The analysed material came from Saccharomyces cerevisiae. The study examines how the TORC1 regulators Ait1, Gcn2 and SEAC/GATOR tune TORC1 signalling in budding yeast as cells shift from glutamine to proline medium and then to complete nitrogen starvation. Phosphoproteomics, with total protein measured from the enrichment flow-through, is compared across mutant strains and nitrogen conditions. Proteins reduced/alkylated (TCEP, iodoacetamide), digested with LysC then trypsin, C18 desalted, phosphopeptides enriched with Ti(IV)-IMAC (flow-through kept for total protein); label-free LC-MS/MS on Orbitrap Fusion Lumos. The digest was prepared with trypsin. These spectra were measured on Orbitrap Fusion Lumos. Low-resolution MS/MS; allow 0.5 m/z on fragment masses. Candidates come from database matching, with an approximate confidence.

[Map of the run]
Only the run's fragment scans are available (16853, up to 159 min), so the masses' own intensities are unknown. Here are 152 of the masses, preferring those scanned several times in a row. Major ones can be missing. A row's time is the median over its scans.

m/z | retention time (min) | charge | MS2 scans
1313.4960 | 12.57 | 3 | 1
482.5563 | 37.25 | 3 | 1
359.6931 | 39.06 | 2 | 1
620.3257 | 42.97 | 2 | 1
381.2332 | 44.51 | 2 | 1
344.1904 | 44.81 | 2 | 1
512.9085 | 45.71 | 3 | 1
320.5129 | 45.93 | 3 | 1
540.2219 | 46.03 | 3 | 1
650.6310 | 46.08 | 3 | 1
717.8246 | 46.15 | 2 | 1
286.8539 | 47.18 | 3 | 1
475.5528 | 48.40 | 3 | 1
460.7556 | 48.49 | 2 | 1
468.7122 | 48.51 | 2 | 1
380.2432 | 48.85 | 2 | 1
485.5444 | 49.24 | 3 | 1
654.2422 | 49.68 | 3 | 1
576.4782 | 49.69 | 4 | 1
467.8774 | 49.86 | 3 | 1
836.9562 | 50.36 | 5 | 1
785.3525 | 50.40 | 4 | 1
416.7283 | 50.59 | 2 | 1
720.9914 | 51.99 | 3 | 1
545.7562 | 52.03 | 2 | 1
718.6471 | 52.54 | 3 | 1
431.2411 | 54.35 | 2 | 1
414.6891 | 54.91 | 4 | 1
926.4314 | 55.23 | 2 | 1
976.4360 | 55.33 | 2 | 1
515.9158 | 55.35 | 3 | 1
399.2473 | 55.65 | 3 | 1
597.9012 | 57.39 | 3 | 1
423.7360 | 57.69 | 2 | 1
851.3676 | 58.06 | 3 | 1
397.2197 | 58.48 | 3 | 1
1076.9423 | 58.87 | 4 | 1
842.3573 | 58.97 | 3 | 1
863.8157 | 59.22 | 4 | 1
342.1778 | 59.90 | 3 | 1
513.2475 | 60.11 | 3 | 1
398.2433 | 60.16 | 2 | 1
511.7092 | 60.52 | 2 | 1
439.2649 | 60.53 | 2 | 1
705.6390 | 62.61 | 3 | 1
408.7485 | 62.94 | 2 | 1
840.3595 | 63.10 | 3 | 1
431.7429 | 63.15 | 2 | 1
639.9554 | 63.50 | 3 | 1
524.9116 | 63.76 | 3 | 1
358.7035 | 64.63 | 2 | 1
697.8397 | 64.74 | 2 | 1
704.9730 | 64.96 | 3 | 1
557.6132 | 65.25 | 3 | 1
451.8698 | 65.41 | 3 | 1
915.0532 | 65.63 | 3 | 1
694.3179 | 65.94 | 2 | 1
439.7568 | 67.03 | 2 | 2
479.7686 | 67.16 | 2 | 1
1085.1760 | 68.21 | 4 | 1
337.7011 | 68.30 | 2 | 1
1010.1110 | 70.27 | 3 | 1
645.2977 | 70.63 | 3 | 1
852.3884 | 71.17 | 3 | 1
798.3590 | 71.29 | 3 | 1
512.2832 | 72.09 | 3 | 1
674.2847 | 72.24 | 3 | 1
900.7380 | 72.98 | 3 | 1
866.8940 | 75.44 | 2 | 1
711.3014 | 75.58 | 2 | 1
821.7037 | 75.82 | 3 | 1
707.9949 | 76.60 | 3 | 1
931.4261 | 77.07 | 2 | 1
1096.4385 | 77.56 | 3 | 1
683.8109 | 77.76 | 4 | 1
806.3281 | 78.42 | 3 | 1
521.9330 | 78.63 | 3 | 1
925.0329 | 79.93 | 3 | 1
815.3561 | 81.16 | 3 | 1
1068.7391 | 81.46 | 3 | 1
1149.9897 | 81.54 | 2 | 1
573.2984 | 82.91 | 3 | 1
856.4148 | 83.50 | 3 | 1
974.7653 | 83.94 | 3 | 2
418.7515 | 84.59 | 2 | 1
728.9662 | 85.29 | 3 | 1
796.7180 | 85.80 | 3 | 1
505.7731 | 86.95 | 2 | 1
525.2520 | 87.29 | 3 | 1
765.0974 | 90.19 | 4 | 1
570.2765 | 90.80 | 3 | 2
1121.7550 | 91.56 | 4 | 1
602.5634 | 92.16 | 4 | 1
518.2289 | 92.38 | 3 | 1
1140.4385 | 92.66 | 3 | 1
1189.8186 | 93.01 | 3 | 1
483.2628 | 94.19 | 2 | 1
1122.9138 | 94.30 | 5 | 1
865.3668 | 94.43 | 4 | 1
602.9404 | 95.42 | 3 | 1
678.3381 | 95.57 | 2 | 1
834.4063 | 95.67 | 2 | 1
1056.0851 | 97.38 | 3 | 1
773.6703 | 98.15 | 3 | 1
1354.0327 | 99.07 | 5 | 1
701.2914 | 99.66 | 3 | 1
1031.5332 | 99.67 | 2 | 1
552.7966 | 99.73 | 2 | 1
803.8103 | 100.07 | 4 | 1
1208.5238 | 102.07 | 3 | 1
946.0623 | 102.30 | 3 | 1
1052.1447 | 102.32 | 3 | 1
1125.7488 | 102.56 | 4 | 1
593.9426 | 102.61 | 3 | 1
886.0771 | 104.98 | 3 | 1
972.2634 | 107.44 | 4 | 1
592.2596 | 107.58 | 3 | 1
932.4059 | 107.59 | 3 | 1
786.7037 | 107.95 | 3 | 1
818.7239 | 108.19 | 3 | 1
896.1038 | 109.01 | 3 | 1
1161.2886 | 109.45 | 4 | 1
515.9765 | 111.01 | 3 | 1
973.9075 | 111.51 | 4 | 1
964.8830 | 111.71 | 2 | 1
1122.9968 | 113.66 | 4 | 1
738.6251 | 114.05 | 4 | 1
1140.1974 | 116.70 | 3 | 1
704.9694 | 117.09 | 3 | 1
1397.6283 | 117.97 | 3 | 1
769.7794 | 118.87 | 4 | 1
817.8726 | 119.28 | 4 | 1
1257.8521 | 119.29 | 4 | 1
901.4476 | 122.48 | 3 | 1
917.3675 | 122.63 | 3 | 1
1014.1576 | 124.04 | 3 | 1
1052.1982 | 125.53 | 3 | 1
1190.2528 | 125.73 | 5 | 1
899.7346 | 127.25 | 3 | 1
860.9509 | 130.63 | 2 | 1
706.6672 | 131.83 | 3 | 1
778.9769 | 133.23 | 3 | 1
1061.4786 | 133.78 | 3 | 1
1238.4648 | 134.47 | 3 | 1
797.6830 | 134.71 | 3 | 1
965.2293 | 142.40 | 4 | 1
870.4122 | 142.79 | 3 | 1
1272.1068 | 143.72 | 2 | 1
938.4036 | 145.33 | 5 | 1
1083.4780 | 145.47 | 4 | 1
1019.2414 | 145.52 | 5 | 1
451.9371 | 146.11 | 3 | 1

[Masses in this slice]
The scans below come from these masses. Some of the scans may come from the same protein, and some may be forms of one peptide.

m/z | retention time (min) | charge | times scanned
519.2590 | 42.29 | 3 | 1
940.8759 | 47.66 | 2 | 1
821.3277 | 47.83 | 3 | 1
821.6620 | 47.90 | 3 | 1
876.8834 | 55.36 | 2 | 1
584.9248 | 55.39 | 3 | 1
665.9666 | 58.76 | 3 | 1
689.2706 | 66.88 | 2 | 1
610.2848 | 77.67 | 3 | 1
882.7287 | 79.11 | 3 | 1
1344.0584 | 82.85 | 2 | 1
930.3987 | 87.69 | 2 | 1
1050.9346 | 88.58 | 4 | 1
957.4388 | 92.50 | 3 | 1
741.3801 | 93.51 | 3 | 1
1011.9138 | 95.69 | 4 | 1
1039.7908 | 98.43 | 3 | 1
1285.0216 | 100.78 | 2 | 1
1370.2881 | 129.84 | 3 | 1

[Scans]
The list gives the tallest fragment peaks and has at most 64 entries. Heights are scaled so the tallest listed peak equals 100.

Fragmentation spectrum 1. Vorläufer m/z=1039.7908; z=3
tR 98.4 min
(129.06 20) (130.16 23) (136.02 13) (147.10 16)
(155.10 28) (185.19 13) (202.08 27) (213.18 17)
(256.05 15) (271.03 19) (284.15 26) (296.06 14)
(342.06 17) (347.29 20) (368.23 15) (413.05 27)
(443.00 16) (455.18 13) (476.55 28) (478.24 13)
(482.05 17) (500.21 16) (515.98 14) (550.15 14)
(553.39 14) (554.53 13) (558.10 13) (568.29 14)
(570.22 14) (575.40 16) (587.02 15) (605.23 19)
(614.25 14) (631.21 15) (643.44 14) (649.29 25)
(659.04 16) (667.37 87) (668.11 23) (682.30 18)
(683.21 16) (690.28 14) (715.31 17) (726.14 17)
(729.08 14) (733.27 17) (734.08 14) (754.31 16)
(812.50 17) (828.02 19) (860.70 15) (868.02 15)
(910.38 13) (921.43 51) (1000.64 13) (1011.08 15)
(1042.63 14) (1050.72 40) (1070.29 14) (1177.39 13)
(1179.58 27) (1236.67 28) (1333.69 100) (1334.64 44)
Top candidate: NSSATGSIGSET(+79.97)PDLEGTPGEESTQEETVK
Conf.: 0.30
Not ruled out: NSSATGS(+79.97)IGSETPDLEGTPGEESTQEETVK - 0.15; NSS(+79.97)ATGSIGSETPDLEGTPGEESTQEETVK - 0.15; NSSATGSIGS(+79.97)ETPDLEGTPGEESTQEETVK - 0.10; something unlisted - 0.30
From: Binder of USO1 and GRH1 protein 1 (BUG1, Q12191), if the peptide is right
Fragment ions (first sequence): {"y(1)": 147.10, "y(3)": 347.29, "y(4)": 476.55, "y(6)": 733.27, "y(8)": 921.43, "y(9)": 1050.72, "y(10)": 1179.58, "y(11)": 1236.67, "y(12)": 1333.69, "y(12)^2": 667.37, "b(2)": 202.08, "y(1)-H2O": 129.06, "y(1)-NH3": 130.16, "y(6)-H2O": 715.31, "b(2)-NH3": 185.19, "b(6)-H2O": 500.21, "b(7) or y(5)": 605.23, "y(12) 13C": 1334.64}

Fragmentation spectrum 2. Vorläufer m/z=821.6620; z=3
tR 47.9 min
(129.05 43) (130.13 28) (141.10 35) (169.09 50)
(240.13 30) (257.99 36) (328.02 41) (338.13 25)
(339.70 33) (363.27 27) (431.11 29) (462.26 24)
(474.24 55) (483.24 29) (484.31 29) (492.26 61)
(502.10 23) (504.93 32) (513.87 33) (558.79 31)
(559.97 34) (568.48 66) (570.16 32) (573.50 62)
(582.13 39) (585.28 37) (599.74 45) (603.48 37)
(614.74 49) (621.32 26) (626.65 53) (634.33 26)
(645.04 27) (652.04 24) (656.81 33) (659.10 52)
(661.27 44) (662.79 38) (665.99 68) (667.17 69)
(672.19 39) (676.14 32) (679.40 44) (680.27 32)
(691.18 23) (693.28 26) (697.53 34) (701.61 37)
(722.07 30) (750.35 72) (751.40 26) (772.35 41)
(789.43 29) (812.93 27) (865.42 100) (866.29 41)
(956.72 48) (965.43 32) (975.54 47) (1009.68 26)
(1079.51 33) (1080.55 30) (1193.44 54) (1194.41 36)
Top candidate: ANST(+79.97)KSENNDQNDVDEESEEK at M+1
Conf.: 0.30
Not ruled out: ANS(+79.97)TKSENNDQNDVDEESEEK at M+1 - 0.30; ANSTKS(+79.97)ENNDQNDVDEESEEK at M+1 - 0.30
From: Binder of USO1 and GRH1 protein 1 (BUG1, Q12191)
Fragment ions (first sequence): {"y(4)": 492.26, "y(5)": 621.32, "y(6)": 750.35, "y(7)": 865.42, "y(9)": 1079.51, "y(10)": 1193.44, "y(11)^2": 661.27, "b(9)^2": 513.87, "y(6) 13C": 751.40, "y(7) 13C": 866.29, "y(10) 13C": 1194.41}

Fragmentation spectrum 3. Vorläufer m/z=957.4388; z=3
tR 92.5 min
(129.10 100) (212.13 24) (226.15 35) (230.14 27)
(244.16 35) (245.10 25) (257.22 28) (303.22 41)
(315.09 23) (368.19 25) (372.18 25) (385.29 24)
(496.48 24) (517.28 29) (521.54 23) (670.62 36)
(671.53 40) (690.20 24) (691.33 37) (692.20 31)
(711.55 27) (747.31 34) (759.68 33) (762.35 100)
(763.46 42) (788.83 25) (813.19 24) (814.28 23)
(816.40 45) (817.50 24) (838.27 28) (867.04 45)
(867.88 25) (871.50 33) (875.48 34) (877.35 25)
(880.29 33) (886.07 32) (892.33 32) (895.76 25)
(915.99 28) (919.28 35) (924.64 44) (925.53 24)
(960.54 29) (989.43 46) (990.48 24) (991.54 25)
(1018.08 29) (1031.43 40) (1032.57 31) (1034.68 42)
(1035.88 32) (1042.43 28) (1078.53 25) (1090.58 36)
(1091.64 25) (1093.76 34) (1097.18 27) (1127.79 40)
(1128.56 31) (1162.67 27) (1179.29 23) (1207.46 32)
Top candidate: S(+79.97)GTSSSVSLRSPTKS(+79.97)SATNLAGMAEGAR
Conf.: 0.10
Not ruled out: SGTSS(+79.97)SVSLRSPTKS(+79.97)SATNLAGMAEGAR - 0.05; S(+79.97)GTSSSVSLRSPTKSS(+79.97)ATNLAGMAEGAR - 0.05; SGTSSS(+79.97)VSLRSPTKS(+79.97)SATNLAGMAEGAR - 0.05; something unlisted - 0.75
From: SNF1-activating kinase 1 (SAK1, P38990), if the peptide is right
Fragment ions (first sequence): {"y(3)": 303.22, "y(7)": 691.33, "y(8)": 762.35, "y(9)": 875.48, "y(10)": 989.43, "y(11)": 1090.58, "y(17)^2": 871.50, "b(10)": 1042.43, "b(4)-H3PO4": 315.09, "parent-H3PO4^3": 924.64, "y(8) 13C": 763.46, "y(10) 13C": 990.48, "y(11) 13C": 1091.64}

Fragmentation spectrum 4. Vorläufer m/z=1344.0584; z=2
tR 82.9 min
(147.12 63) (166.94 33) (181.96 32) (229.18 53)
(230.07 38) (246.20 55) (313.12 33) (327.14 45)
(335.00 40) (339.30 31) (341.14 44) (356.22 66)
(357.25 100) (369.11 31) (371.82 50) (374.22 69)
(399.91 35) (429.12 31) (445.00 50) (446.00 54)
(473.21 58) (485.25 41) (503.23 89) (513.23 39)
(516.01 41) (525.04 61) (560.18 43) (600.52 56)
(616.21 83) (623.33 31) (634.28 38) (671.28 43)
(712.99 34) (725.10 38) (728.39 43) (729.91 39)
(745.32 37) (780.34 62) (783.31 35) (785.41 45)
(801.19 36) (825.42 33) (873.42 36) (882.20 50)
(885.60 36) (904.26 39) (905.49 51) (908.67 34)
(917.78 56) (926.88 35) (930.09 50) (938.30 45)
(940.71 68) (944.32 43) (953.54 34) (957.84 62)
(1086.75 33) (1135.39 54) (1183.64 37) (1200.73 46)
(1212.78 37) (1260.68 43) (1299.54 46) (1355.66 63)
Top candidate: SENNDQNDVDEES(+79.97)EEKEIEQVK
Conf.: 0.98
From: Binder of USO1 and GRH1 protein 1 (BUG1, Q12191)
Fragment ions: {"y(1)": 147.12, "y(2)": 246.20, "y(3)": 374.22, "y(4)": 503.23, "y(5)": 616.21, "y(6)": 745.32, "y(7)": 873.42, "b(5)": 560.18, "y(3)-H2O": 356.22, "b(3)-H2O": 313.12}

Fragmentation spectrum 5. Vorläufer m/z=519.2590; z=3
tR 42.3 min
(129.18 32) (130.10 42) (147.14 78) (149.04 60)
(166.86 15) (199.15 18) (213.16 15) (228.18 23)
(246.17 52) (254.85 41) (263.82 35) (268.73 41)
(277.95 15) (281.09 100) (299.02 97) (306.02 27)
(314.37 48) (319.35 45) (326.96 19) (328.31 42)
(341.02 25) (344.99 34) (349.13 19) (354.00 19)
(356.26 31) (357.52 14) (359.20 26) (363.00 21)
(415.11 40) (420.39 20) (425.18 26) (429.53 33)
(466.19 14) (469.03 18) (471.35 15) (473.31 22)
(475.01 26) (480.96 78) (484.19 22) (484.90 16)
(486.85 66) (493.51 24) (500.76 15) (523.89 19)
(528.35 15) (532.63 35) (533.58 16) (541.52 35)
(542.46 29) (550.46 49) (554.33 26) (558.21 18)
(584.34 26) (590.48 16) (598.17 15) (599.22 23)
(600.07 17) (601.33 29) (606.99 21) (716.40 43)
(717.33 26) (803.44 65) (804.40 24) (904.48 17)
Top candidate: RKAS(+79.97)ETSDQNIVK
Conf.: 0.98
From: U3 small nucleolar RNA-associated protein 22 (UTP22, P53254)
Fragment ions: {"y(1)": 147.14, "y(2)": 246.17, "y(4)": 473.31, "y(5)": 601.33, "y(6)": 716.40, "y(7)": 803.44, "y(8)": 904.48, "b(3)": 356.26, "b(7)^3": 281.09, "b(8)^3": 319.35, "b(10)^2": 599.22, "y(2)-H2O": 228.18, "y(5)-NH3": 584.34, "b(4)-H3PO4": 425.18, "b(4)-H3PO4^2": 213.16, "b(5)-H3PO4": 554.33, "b(5)-H3PO4^2": 277.95, "b(9)-H3PO4^2": 493.51, "b(10)-H3PO4^2": 550.46, "b(10)-H2O^2": 590.48, "b(11)-H3PO4^2": 606.99, "a(1) or y(1)-H2O": 129.18, "a(3) or b(6)-H3PO4^2": 328.31, "y(3) or y(6)^2": 359.20, "parent-H3PO4^3": 486.85, "y(6) 13C": 717.33, "y(7) 13C": 804.40}

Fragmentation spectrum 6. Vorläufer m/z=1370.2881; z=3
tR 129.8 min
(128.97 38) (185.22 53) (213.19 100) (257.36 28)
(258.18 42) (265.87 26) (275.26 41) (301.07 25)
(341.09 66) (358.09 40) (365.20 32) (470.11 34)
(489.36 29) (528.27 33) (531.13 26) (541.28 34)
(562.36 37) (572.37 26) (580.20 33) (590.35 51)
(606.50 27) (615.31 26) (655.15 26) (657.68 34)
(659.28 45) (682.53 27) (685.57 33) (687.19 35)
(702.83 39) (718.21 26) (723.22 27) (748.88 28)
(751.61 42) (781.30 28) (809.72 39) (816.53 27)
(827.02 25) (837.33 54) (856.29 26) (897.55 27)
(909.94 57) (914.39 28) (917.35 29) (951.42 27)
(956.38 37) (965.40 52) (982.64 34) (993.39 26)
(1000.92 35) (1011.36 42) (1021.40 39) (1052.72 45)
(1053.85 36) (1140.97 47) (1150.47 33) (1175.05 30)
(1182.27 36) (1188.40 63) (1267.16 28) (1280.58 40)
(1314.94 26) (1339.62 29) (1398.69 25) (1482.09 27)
Top candidate: IVQTQEGNEPSNTS(+79.97)EAADDLFANDGNEESDFLTTIKK at M+1
Conf.: 0.20
Not ruled out: IVQTQEGN(+0.98)EPSNTS(+79.97)EAADDLFANDGNEESDFLTTIKK - 0.20; IVQTQEGNEPS(+79.97)NTSEAADDLFANDGNEESDFLTTIKK at M+1 - 0.15; IVQTQEGNEPSNT(+79.97)SEAADDLFANDGNEESDFLTTIKK at M+1 - 0.10; something unlisted - 0.35
From: Binder of USO1 and GRH1 protein 1 (BUG1, Q12191), if the peptide is right
Fragment ions (first sequence): {"y(2)": 275.26, "y(4)": 489.36, "y(5)": 590.35, "y(8)": 965.40, "y(9)": 1052.72, "y(15)^2": 856.29, "y(18)^2": 1021.40, "b(2)": 213.19, "b(3)": 341.09, "b(13)": 1398.69, "y(5)-H2O": 572.37, "b(22)-H3PO4^2": 1150.47, "a(2)": 185.22, "y(9) 13C": 1053.85}

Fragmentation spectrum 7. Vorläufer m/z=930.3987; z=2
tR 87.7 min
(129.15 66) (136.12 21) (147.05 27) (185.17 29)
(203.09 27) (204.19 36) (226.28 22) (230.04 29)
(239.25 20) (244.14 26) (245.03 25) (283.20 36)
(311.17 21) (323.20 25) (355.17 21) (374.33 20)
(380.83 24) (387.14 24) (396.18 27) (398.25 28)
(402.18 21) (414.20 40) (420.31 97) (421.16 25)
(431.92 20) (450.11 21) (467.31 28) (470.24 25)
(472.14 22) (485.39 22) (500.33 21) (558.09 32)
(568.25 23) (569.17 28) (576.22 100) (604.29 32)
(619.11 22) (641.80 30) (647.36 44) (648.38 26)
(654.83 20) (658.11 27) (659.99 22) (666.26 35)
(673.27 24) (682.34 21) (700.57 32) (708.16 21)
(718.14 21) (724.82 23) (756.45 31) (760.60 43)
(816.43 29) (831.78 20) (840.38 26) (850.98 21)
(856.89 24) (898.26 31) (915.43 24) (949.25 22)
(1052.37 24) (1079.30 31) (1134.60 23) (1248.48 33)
Top candidate: T(+79.97)ENSVDNGSDLAGVTDGK at M+1
Conf.: 0.50
Not ruled out: TENS(+79.97)VDNGSDLAGVTDGK at M+1 - 0.40; TENSVDNGS(+79.97)DLAGVTDGK at M+1 - 0.10
From: Transcription initiation factor TFIID subunit 1 (TAF1, P46677)
Fragment ions (first sequence): {"y(1)": 147.05, "y(2)": 204.19, "y(4)": 420.31, "y(6)": 576.22, "y(7)": 647.36, "y(8)": 760.60, "y(13)": 1248.48, "y(15)^2": 718.14, "b(2)": 311.17, "b(7)": 840.38, "y(1)-H2O": 129.15, "y(4)-H2O": 402.18, "b(4)-H3PO4": 414.20, "b(6)-H2O": 708.16, "a(2)": 283.20, "y(4) 13C": 421.16}

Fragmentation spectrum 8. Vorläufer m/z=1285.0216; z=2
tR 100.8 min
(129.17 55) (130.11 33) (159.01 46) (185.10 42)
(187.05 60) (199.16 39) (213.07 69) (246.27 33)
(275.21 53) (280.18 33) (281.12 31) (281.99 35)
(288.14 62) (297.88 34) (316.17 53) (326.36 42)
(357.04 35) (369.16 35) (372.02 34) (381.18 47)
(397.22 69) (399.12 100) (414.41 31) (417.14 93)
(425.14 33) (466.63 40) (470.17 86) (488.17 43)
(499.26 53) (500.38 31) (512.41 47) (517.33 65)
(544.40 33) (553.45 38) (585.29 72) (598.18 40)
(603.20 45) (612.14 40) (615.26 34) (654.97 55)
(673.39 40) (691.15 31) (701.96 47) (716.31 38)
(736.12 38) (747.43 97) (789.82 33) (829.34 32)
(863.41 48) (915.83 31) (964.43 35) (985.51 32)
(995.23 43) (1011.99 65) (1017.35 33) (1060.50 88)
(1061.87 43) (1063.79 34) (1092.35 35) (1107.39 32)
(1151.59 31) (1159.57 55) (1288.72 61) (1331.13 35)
Top candidate: DAETADIGDQS(+79.97)EVES(+79.97)DTEELKK
Conf.: 0.95
From: Protein MAK11 (MAK11, P20484)
Fragment ions: {"y(2)": 275.21, "y(4)": 517.33, "y(6)": 747.43, "b(2)": 187.05, "b(3)": 316.17, "b(4)": 417.14, "b(5)": 488.17, "b(6)": 603.20, "b(7)": 716.31, "y(9)-H3PO4": 1060.50, "y(10)-H3PO4": 1159.57, "y(11)-H3PO4": 1288.72, "b(4)-H2O": 399.12, "b(5)-H2O": 470.17, "a(2)": 159.01, "a(3)": 288.14}

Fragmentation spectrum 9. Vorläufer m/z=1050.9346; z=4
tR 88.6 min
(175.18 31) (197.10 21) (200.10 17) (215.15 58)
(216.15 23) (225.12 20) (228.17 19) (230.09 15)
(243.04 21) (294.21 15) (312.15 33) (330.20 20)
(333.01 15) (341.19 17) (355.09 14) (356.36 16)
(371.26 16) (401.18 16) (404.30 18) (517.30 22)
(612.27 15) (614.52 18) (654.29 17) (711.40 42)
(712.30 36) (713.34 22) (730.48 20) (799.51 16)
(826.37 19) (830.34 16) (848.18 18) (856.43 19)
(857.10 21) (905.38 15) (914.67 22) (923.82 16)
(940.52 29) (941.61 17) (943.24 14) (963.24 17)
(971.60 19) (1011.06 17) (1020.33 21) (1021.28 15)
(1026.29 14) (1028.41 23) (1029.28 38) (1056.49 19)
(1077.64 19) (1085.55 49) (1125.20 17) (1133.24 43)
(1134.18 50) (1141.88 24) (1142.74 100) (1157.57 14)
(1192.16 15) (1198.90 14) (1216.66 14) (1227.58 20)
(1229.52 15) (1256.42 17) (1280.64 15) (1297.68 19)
Top candidate: ELSANDGC(+57.02)LNTDSDTNININDDDHYS(+79.97)GDDNDGHLTKR
Conf.: 0.99
From: SNF1-activating kinase 1 (SAK1, P38990)
Fragment ions: {"y(1)": 175.18, "y(3)": 404.30, "y(4)": 517.30, "y(5)": 654.29, "y(6)": 711.40, "y(6)^2": 356.36, "y(7)": 826.37, "y(8)": 940.52, "y(11)": 1227.58, "y(11)^2": 614.52, "y(15)^2": 905.38, "y(18)^2": 1077.64, "y(19)^2": 1134.18, "b(2)": 243.04, "b(3)": 330.20, "b(4)": 401.18, "y(13)-H3PO4^2": 730.48, "y(15)-H3PO4^2": 856.43, "y(18)-H3PO4^2": 1028.41, "b(2)-H2O": 225.12, "b(3)-H2O": 312.15, "b(6)-H2O": 612.27, "b(8)-NH3": 830.34, "b(10)-H2O": 1056.49, "b(11)-H2O": 1157.57, "a(2)": 215.15, "y(8) 13C": 941.61}

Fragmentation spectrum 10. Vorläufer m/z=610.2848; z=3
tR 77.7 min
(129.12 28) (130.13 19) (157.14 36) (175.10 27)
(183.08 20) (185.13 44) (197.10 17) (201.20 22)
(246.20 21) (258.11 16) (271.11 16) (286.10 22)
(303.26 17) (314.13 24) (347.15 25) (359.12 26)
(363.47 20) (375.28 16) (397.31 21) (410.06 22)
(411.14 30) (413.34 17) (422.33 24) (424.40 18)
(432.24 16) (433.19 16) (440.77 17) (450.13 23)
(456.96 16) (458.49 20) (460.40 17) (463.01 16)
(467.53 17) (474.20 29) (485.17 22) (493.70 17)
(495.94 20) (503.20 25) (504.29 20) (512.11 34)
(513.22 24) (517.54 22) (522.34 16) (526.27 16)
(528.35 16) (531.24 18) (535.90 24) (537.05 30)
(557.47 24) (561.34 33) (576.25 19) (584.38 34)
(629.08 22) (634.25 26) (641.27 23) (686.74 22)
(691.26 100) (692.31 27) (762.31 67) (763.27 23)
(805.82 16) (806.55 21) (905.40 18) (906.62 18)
Top candidate: SPTKS(+79.97)SATNLAGMAEGAR
Conf.: 0.30
Not ruled out: SPTKSS(+79.97)ATNLAGMAEGAR - 0.30; SPTKSSAT(+79.97)NLAGMAEGAR - 0.25; S(+79.97)PTKSSATNLAGMAEGAR - 0.10
From: SNF1-activating kinase 1 (SAK1, P38990)
Fragment ions (first sequence): {"y(1)": 175.10, "y(2)": 246.20, "y(3)": 303.26, "y(4)": 432.24, "y(5)": 503.20, "y(6)": 634.25, "y(7)": 691.26, "y(8)": 762.31, "b(2)": 185.13, "b(7)-H3PO4": 641.27, "a(3)": 258.11, "a(2) or y(1)-H2O": 157.14, "y(5)-H2O or b(10)-H3PO4^2": 485.17, "y(7) 13C": 692.31, "y(8) 13C": 763.27}

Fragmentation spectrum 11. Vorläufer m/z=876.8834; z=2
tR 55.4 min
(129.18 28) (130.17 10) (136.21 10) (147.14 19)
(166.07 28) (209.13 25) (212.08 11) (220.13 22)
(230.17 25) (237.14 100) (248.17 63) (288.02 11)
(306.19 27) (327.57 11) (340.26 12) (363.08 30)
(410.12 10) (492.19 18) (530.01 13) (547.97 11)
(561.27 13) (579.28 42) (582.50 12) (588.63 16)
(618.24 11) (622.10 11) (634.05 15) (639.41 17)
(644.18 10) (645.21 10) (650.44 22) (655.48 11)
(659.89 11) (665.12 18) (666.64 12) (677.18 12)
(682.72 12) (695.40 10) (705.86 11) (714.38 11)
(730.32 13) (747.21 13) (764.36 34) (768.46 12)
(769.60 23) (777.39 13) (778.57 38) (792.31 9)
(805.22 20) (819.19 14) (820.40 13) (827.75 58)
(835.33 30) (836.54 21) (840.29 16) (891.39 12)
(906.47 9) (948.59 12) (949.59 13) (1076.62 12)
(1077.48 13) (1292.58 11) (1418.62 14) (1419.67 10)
Top candidate: VHS(+79.97)GSEQLANASEDTK
Conf.: 0.85
Not ruled out: VHSGS(+79.97)EQLANASEDTK - 0.10
From: Ran-specific GTPase-activating protein 2 (YRB2, P40517)
Fragment ions (first sequence): {"y(1)": 147.14, "y(2)": 248.17, "y(4)": 492.19, "y(6)": 650.44, "y(7)": 764.36, "y(8)": 835.33, "y(9)": 948.59, "y(10)": 1076.62, "b(2)": 237.14, "b(6)": 677.18, "b(7)": 805.22, "y(1)-H2O": 129.18, "y(2)-H2O": 230.17, "y(5)-H2O": 561.27, "y(14)-H3PO4": 1418.62, "y(15)-H3PO4^2": 778.57, "b(3)-H3PO4": 306.19, "b(9)-H3PO4": 891.39, "b(12)-H3PO4^2": 582.50, "a(2)": 209.13, "a(7)": 777.39, "b(4)-H3PO4 or y(3)": 363.08, "y(5) or b(6)-H3PO4": 579.28, "y(12) or b(13)-H3PO4": 1292.58, "parent-H3PO4^2": 827.75, "y(14)-H3PO4 13C": 1419.67}

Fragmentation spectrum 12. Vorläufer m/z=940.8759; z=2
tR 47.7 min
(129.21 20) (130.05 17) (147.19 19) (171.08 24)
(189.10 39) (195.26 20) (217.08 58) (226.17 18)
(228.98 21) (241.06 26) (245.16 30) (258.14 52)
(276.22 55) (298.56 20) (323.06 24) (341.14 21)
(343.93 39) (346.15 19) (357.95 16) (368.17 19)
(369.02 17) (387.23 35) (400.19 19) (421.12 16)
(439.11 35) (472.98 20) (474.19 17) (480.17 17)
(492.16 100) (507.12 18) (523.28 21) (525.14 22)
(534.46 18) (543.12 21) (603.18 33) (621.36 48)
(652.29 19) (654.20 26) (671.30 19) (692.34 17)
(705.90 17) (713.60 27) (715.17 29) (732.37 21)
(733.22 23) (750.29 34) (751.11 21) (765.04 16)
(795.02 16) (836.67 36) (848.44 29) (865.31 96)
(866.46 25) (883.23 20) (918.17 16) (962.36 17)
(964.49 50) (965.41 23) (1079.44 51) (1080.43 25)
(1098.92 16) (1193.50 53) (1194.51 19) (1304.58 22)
Top candidate: SENNDQNDVDEESEEK
Conf.: 0.99
From: Binder of USO1 and GRH1 protein 1 (BUG1, Q12191)
Fragment ions: {"y(1)": 147.19, "y(2)": 276.22, "y(4)": 492.16, "y(5)": 621.36, "y(6)": 750.29, "y(7)": 865.31, "y(8)": 964.49, "y(9)": 1079.44, "y(10)": 1193.50, "b(2)": 217.08, "y(2)-H2O": 258.14, "y(3)-H2O": 387.23, "y(6)-H2O": 732.37, "y(6)-NH3": 733.22, "b(5)-NH3": 543.12, "b(6)-NH3": 671.30, "a(2)": 189.10, "y(6) 13C": 751.11, "y(7) 13C": 866.46, "y(8) 13C": 965.41, "y(9) 13C": 1080.43, "y(10) 13C": 1194.51}

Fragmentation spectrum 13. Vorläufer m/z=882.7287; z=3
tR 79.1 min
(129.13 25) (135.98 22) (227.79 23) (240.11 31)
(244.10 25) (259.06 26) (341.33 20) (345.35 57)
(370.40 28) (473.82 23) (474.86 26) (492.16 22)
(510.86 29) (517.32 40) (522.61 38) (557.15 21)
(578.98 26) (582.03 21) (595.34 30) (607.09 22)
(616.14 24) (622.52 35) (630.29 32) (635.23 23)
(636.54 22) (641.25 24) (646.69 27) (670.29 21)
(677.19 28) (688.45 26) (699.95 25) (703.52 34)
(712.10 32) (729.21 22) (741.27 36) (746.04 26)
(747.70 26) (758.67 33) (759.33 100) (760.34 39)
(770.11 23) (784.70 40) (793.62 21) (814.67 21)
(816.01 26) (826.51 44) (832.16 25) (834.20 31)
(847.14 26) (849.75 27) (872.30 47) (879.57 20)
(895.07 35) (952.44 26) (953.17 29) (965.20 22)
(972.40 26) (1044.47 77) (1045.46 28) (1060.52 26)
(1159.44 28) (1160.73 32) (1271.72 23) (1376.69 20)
Top candidate: RDAETADIGDQSEVES(+79.97)DTEELKK at M+1
Conf.: 0.60
Not ruled out: RDAETADIGDQSEVESDT(+79.97)EELKK at M+1 - 0.20; RDAETADIGDQS(+79.97)EVESDTEELKK at M+1 - 0.15
From: Protein MAK11 (MAK11, P20484)
Fragment ions (first sequence): {"y(4)": 517.32, "y(12)^3": 492.16, "b(7)": 759.33, "b(8)": 872.30, "b(10)": 1044.47, "b(10)^2": 522.61, "b(12)^2": 630.29, "y(9)-H3PO4": 1060.52, "y(10)-H3PO4": 1159.44, "y(12)-H3PO4^2": 688.45, "y(16)-H3PO4^2": 895.07, "y(17)-H3PO4^2": 952.44, "b(7)-H2O": 741.27, "a(2)": 244.10, "a(1) or y(1)-H2O": 129.13, "b(7) 13C": 760.34, "b(10) 13C": 1045.46}

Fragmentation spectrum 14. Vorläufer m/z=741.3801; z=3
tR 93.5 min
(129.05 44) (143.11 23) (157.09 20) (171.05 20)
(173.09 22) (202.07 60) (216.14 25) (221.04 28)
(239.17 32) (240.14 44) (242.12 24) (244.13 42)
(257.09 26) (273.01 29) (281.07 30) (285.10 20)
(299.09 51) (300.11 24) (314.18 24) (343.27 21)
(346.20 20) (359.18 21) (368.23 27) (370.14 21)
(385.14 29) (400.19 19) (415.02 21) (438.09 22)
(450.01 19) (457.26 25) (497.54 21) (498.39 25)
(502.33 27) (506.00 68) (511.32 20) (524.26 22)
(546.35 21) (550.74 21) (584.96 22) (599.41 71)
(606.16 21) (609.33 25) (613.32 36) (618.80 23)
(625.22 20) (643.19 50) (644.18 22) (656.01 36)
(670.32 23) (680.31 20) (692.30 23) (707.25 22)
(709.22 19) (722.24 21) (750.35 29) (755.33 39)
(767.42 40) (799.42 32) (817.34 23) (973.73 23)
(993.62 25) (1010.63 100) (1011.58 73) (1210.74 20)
Top candidate: SNASS(+79.97)PTSSLTVPNSVIQKPK
Conf.: 0.50
Not ruled out: SNASSPT(+79.97)SSLTVPNSVIQKPK - 0.10; SNAS(+79.97)SPTSSLTVPNSVIQKPK - 0.10; SNASSPTS(+79.97)SLTVPNSVIQKPK - 0.10; something unlisted - 0.20
From: Protein SAP1 (SAP1, P39955), if the peptide is right
Fragment ions (first sequence): {"y(2)": 244.13, "y(5)": 613.32, "y(7)": 799.42, "y(7)^2": 400.19, "y(8)^2": 457.26, "y(9)": 1010.63, "y(11)": 1210.74, "b(2)": 202.07, "b(3)": 273.01, "y(1)-H2O": 129.05, "y(10)-H2O^2": 546.35, "b(7)-H2O or b(15)-H3PO4^2": 707.25, "y(9) 13C": 1011.58}

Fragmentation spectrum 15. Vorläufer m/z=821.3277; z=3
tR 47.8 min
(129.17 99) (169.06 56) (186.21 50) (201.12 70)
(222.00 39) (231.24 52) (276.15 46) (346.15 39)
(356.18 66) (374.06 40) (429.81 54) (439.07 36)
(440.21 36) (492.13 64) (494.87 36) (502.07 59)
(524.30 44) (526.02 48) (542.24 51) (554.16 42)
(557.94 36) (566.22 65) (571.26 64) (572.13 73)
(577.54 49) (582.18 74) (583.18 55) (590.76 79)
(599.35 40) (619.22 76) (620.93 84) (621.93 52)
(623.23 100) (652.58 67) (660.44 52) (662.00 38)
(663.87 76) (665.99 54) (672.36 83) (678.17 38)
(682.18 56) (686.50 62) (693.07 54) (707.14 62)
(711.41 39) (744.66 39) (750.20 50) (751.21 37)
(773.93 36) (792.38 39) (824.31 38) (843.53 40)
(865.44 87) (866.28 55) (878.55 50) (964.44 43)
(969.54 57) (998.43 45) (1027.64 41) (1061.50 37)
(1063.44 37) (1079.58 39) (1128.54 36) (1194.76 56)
Top candidate: ANS(+79.97)TKSENNDQNDVDEESEEK
Conf.: 0.50
Not ruled out: ANST(+79.97)KSENNDQNDVDEESEEK - 0.30; ANSTKS(+79.97)ENNDQNDVDEESEEK - 0.20
From: Binder of USO1 and GRH1 protein 1 (BUG1, Q12191)
Fragment ions (first sequence): {"y(2)": 276.15, "y(4)": 492.13, "y(6)": 750.20, "y(7)": 865.44, "y(8)": 964.44, "y(9)": 1079.58, "b(5)": 582.18, "b(10)^2 or b(6)-H3PO4": 571.26, "y(7) 13C": 866.28}

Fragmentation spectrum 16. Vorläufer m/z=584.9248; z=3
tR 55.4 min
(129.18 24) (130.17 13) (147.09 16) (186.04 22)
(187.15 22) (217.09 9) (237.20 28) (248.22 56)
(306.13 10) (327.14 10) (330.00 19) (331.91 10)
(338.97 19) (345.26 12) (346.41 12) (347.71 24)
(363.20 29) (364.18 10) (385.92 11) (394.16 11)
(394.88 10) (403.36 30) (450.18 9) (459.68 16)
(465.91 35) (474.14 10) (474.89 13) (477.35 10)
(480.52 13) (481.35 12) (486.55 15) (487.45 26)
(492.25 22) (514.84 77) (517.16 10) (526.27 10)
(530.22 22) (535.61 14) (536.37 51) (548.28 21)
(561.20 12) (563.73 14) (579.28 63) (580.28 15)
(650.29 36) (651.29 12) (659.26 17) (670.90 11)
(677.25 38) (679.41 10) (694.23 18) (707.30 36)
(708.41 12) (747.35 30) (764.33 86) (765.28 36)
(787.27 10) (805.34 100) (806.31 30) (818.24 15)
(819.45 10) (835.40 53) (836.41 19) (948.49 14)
The same neutral mass as scan 11, at another charge and at about the same time. The peaks in common include that scan's b(7), y(1), y(2), y(4), y(6), y(7), y(8) and y(9).
Top candidate: VHS(+79.97)GSEQLANASEDTK
Conf.: 0.90
Not ruled out: VHSGS(+79.97)EQLANASEDTK - 0.10
From: Ran-specific GTPase-activating protein 2 (YRB2, P40517)
Fragment ions (first sequence): {"y(1)": 147.09, "y(2)": 248.22, "y(4)": 492.25, "y(5)": 579.28, "y(6)": 650.29, "y(7)": 764.33, "y(8)": 835.40, "y(9)": 948.49, "y(9)^2": 474.89, "b(2)": 237.20, "b(5)": 548.28, "b(6)": 677.25, "b(7)": 805.34, "b(7)^2": 403.36, "b(8)^2": 459.68, "y(7)-NH3": 747.35, "b(3)-H3PO4": 306.13, "b(5)-H3PO4": 450.18, "b(5)-H2O": 530.22, "b(6)-H2O": 659.26, "b(7)-H3PO4": 707.30, "b(7)-H2O": 787.27, "y(3) or b(4)-H3PO4": 363.20, "y(5) 13C": 580.28, "y(6) 13C": 651.29, "b(7)-H3PO4 13C": 708.41, "y(7) 13C": 765.28, "b(7) 13C": 806.31, "y(8) 13C": 836.41}

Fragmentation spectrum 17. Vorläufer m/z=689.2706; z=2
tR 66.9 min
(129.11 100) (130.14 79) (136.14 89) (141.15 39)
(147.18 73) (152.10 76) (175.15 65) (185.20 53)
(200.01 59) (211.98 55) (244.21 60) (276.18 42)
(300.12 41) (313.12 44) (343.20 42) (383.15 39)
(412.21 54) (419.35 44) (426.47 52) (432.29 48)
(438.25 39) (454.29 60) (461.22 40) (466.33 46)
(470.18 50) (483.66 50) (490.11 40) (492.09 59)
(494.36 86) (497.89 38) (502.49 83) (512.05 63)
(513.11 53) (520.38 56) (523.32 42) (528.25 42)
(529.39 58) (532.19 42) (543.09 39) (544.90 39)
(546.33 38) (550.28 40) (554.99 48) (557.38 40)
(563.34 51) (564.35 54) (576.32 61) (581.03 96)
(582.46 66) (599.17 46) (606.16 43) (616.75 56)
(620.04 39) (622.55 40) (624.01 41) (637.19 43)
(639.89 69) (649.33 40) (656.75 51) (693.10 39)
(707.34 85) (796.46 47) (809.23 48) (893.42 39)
Top candidate: TS(+79.97)TDWSTENEK
Conf.: 0.40
Not ruled out: T(+79.97)STDWSTENEK - 0.25; TST(+79.97)DWSTENEK - 0.20
From: Zillion different screens protein (ZDS2, A6ZLV5)
Fragment ions (first sequence): {"y(1)": 147.18, "y(2)": 276.18, "y(5)": 620.04, "y(6)": 707.34, "y(7)": 893.42}

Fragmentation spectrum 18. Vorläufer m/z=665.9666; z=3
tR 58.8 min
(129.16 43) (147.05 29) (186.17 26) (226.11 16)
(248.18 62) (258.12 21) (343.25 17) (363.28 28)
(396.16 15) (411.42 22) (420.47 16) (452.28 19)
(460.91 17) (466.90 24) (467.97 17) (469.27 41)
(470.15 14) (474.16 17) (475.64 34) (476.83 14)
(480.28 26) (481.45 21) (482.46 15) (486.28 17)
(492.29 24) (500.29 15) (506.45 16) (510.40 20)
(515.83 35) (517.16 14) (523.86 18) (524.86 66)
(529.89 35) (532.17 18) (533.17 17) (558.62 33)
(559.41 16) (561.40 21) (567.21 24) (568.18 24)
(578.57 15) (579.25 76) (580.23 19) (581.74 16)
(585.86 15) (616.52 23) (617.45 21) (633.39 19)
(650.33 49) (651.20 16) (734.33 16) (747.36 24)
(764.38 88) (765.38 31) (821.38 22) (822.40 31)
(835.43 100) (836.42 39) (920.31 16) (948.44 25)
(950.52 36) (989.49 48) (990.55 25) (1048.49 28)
Relative to scan 16, this peptide measures about 243.13 Da heavier. The peaks in common include that scan's y(1), y(2), y(4), y(5), y(6), y(7), y(8) and y(9). Moved by the same mass, divided by the ion's charge: that scan's b(2) to 480.28 (b(4) here), b(6) to 920.31 (b(8) here), b(7) to 1048.49 (b(9) here), b(7)^2 to 524.86 (b(9)^2 here), b(8)^2 to 581.74 (b(10)^2 here).
Top candidate: DKVHS(+79.97)GSEQLANASEDTK
Conf.: 0.50
Not ruled out: DKVHSGS(+79.97)EQLANASEDTK - 0.45
From: Ran-specific GTPase-activating protein 2 (YRB2, P40517)
Fragment ions (first sequence): {"y(1)": 147.05, "y(2)": 248.18, "y(3)": 363.28, "y(4)": 492.29, "y(5)": 579.25, "y(6)": 650.33, "y(7)": 764.38, "y(8)": 835.43, "y(9)": 948.44, "b(3)": 343.25, "b(4)": 480.28, "b(7)^2": 396.16, "b(8)": 920.31, "b(8)^2": 460.91, "b(9)": 1048.49, "b(9)^2": 524.86, "b(10)^2": 581.74, "y(1)-H2O": 129.16, "y(7)-NH3": 747.36, "b(2)-H2O": 226.11, "b(8)-H3PO4": 822.40, "b(9)-H3PO4^2": 475.64, "b(9)-H2O^2": 515.83, "y(5) 13C": 580.23, "y(6) 13C": 651.20, "y(7) 13C": 765.38, "y(8) 13C": 836.42}

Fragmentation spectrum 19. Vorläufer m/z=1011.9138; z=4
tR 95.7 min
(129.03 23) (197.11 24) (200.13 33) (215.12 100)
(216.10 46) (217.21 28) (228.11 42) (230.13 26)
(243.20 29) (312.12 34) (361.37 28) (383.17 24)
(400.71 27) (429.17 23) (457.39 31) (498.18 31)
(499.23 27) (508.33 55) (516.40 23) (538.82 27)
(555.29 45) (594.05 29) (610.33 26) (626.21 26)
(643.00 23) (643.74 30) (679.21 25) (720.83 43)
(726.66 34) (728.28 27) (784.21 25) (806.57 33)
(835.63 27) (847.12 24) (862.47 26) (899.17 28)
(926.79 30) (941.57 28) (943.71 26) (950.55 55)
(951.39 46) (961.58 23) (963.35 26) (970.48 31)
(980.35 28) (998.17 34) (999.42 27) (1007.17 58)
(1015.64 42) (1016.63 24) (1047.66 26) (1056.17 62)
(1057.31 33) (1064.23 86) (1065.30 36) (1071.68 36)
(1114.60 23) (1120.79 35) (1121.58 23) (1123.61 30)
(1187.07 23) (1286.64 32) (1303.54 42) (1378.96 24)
Relative to scan 9, the neutral mass is about 156.08 Da lighter. Shared peaks include that scan's b(2). Moved by the same mass: that scan's y(4) to 361.37 (y(3) here), y(5) to 498.18 (y(4) here), y(6) to 555.29 (y(5) here), y(8) to 784.21 (y(7) here), y(11) to 1071.68 (y(10) here).
Top candidate: ELSANDGC(+57.02)LNTDSDTNININDDDHYS(+79.97)GDDNDGHLTK
Conf.: 0.90
From: SNF1-activating kinase 1 (SAK1, P38990)
Fragment ions: {"y(3)": 361.37, "y(4)": 498.18, "y(5)": 555.29, "y(7)": 784.21, "y(8)": 899.17, "y(10)": 1071.68, "y(18)^2": 1056.17, "b(2)": 243.20, "b(8)": 847.12, "y(1)-H2O": 129.03, "y(2)-H2O": 230.13, "y(12)-H3PO4": 1303.54, "y(13)-H3PO4^2": 720.83, "y(17)-H3PO4^2": 950.55, "b(3)-H2O": 312.12, "b(4)-H2O": 383.17, "b(19)-H2O^2": 1015.64, "a(2)": 215.12}

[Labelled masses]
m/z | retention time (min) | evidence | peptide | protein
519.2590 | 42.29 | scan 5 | RKAS(+79.97)ETSDQNIVK | UTP22
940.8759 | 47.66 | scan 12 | SENNDQNDVDEESEEK | BUG1
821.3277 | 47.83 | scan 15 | ANS(+79.97)TKSENNDQNDVDEESEEK (site uncertain) | BUG1
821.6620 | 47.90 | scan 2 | ANST(+79.97)KSENNDQNDVDEESEEK at M+1 (site uncertain) | BUG1
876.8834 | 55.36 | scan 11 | VHS(+79.97)GSEQLANASEDTK (site uncertain) | YRB2
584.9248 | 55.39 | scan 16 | VHS(+79.97)GSEQLANASEDTK (site uncertain) | YRB2
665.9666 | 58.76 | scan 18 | DKVHS(+79.97)GSEQLANASEDTK (site uncertain) | YRB2
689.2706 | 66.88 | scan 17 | TS(+79.97)TDWSTENEK (site uncertain) | ZDS2
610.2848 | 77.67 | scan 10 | SPTKS(+79.97)SATNLAGMAEGAR (site uncertain) | SAK1
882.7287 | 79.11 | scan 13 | RDAETADIGDQSEVES(+79.97)DTEELKK at M+1 (site uncertain) | MAK11
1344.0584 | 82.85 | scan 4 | SENNDQNDVDEES(+79.97)EEKEIEQVK | BUG1
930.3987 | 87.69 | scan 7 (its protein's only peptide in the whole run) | T(+79.97)ENSVDNGSDLAGVTDGK at M+1 (site uncertain) | TAF1 (rests on one peptide)
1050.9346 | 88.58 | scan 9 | ELSANDGC(+57.02)LNTDSDTNININDDDHYS(+79.97)GDDNDGHLTKR | SAK1
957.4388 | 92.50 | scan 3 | S(+79.97)GTSSSVSLRSPTKS(+79.97)SATNLAGMAEGAR (only a guess) | SAK1, if the peptide is right
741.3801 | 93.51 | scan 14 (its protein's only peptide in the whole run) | SNASS(+79.97)PTSSLTVPNSVIQKPK (uncertain) | SAP1, if the peptide is right (rests on one peptide)
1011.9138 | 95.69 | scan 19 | ELSANDGC(+57.02)LNTDSDTNININDDDHYS(+79.97)GDDNDGHLTK | SAK1
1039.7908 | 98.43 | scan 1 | NSSATGSIGSET(+79.97)PDLEGTPGEESTQEETVK (only a guess) | BUG1, if the peptide is right
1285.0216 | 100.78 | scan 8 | DAETADIGDQS(+79.97)EVES(+79.97)DTEELKK | MAK11
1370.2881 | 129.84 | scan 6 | IVQTQEGNEPSNTS(+79.97)EAADDLFANDGNEESDFLTTIKK at M+1 (only a guess) | BUG1, if the peptide is right

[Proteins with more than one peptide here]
- Scans 2, 4, 12 and 15: 3 peptides of Binder of USO1 and GRH1 protein 1 (BUG1, Q12191). These scans cover residues 70-96 of its 341 residues. Scans 1 and 6 may belong here too.
- Scans 8 and 13: 2 peptides of Protein MAK11 (MAK11, P20484). These scans cover residues 365-387 of its 414 residues.
- Scans 9, 10 and 19: 3 peptides of SNF1-activating kinase 1 (SAK1, P38990). These scans cover residues 36-53 and 551-587 of its 1142 residues. Scan 3 may belong here too.
- Scans 11, 16 and 18: 2 peptides of Ran-specific GTPase-activating protein 2 (YRB2, P40517). These scans cover residues 175-192 of its 327 residues.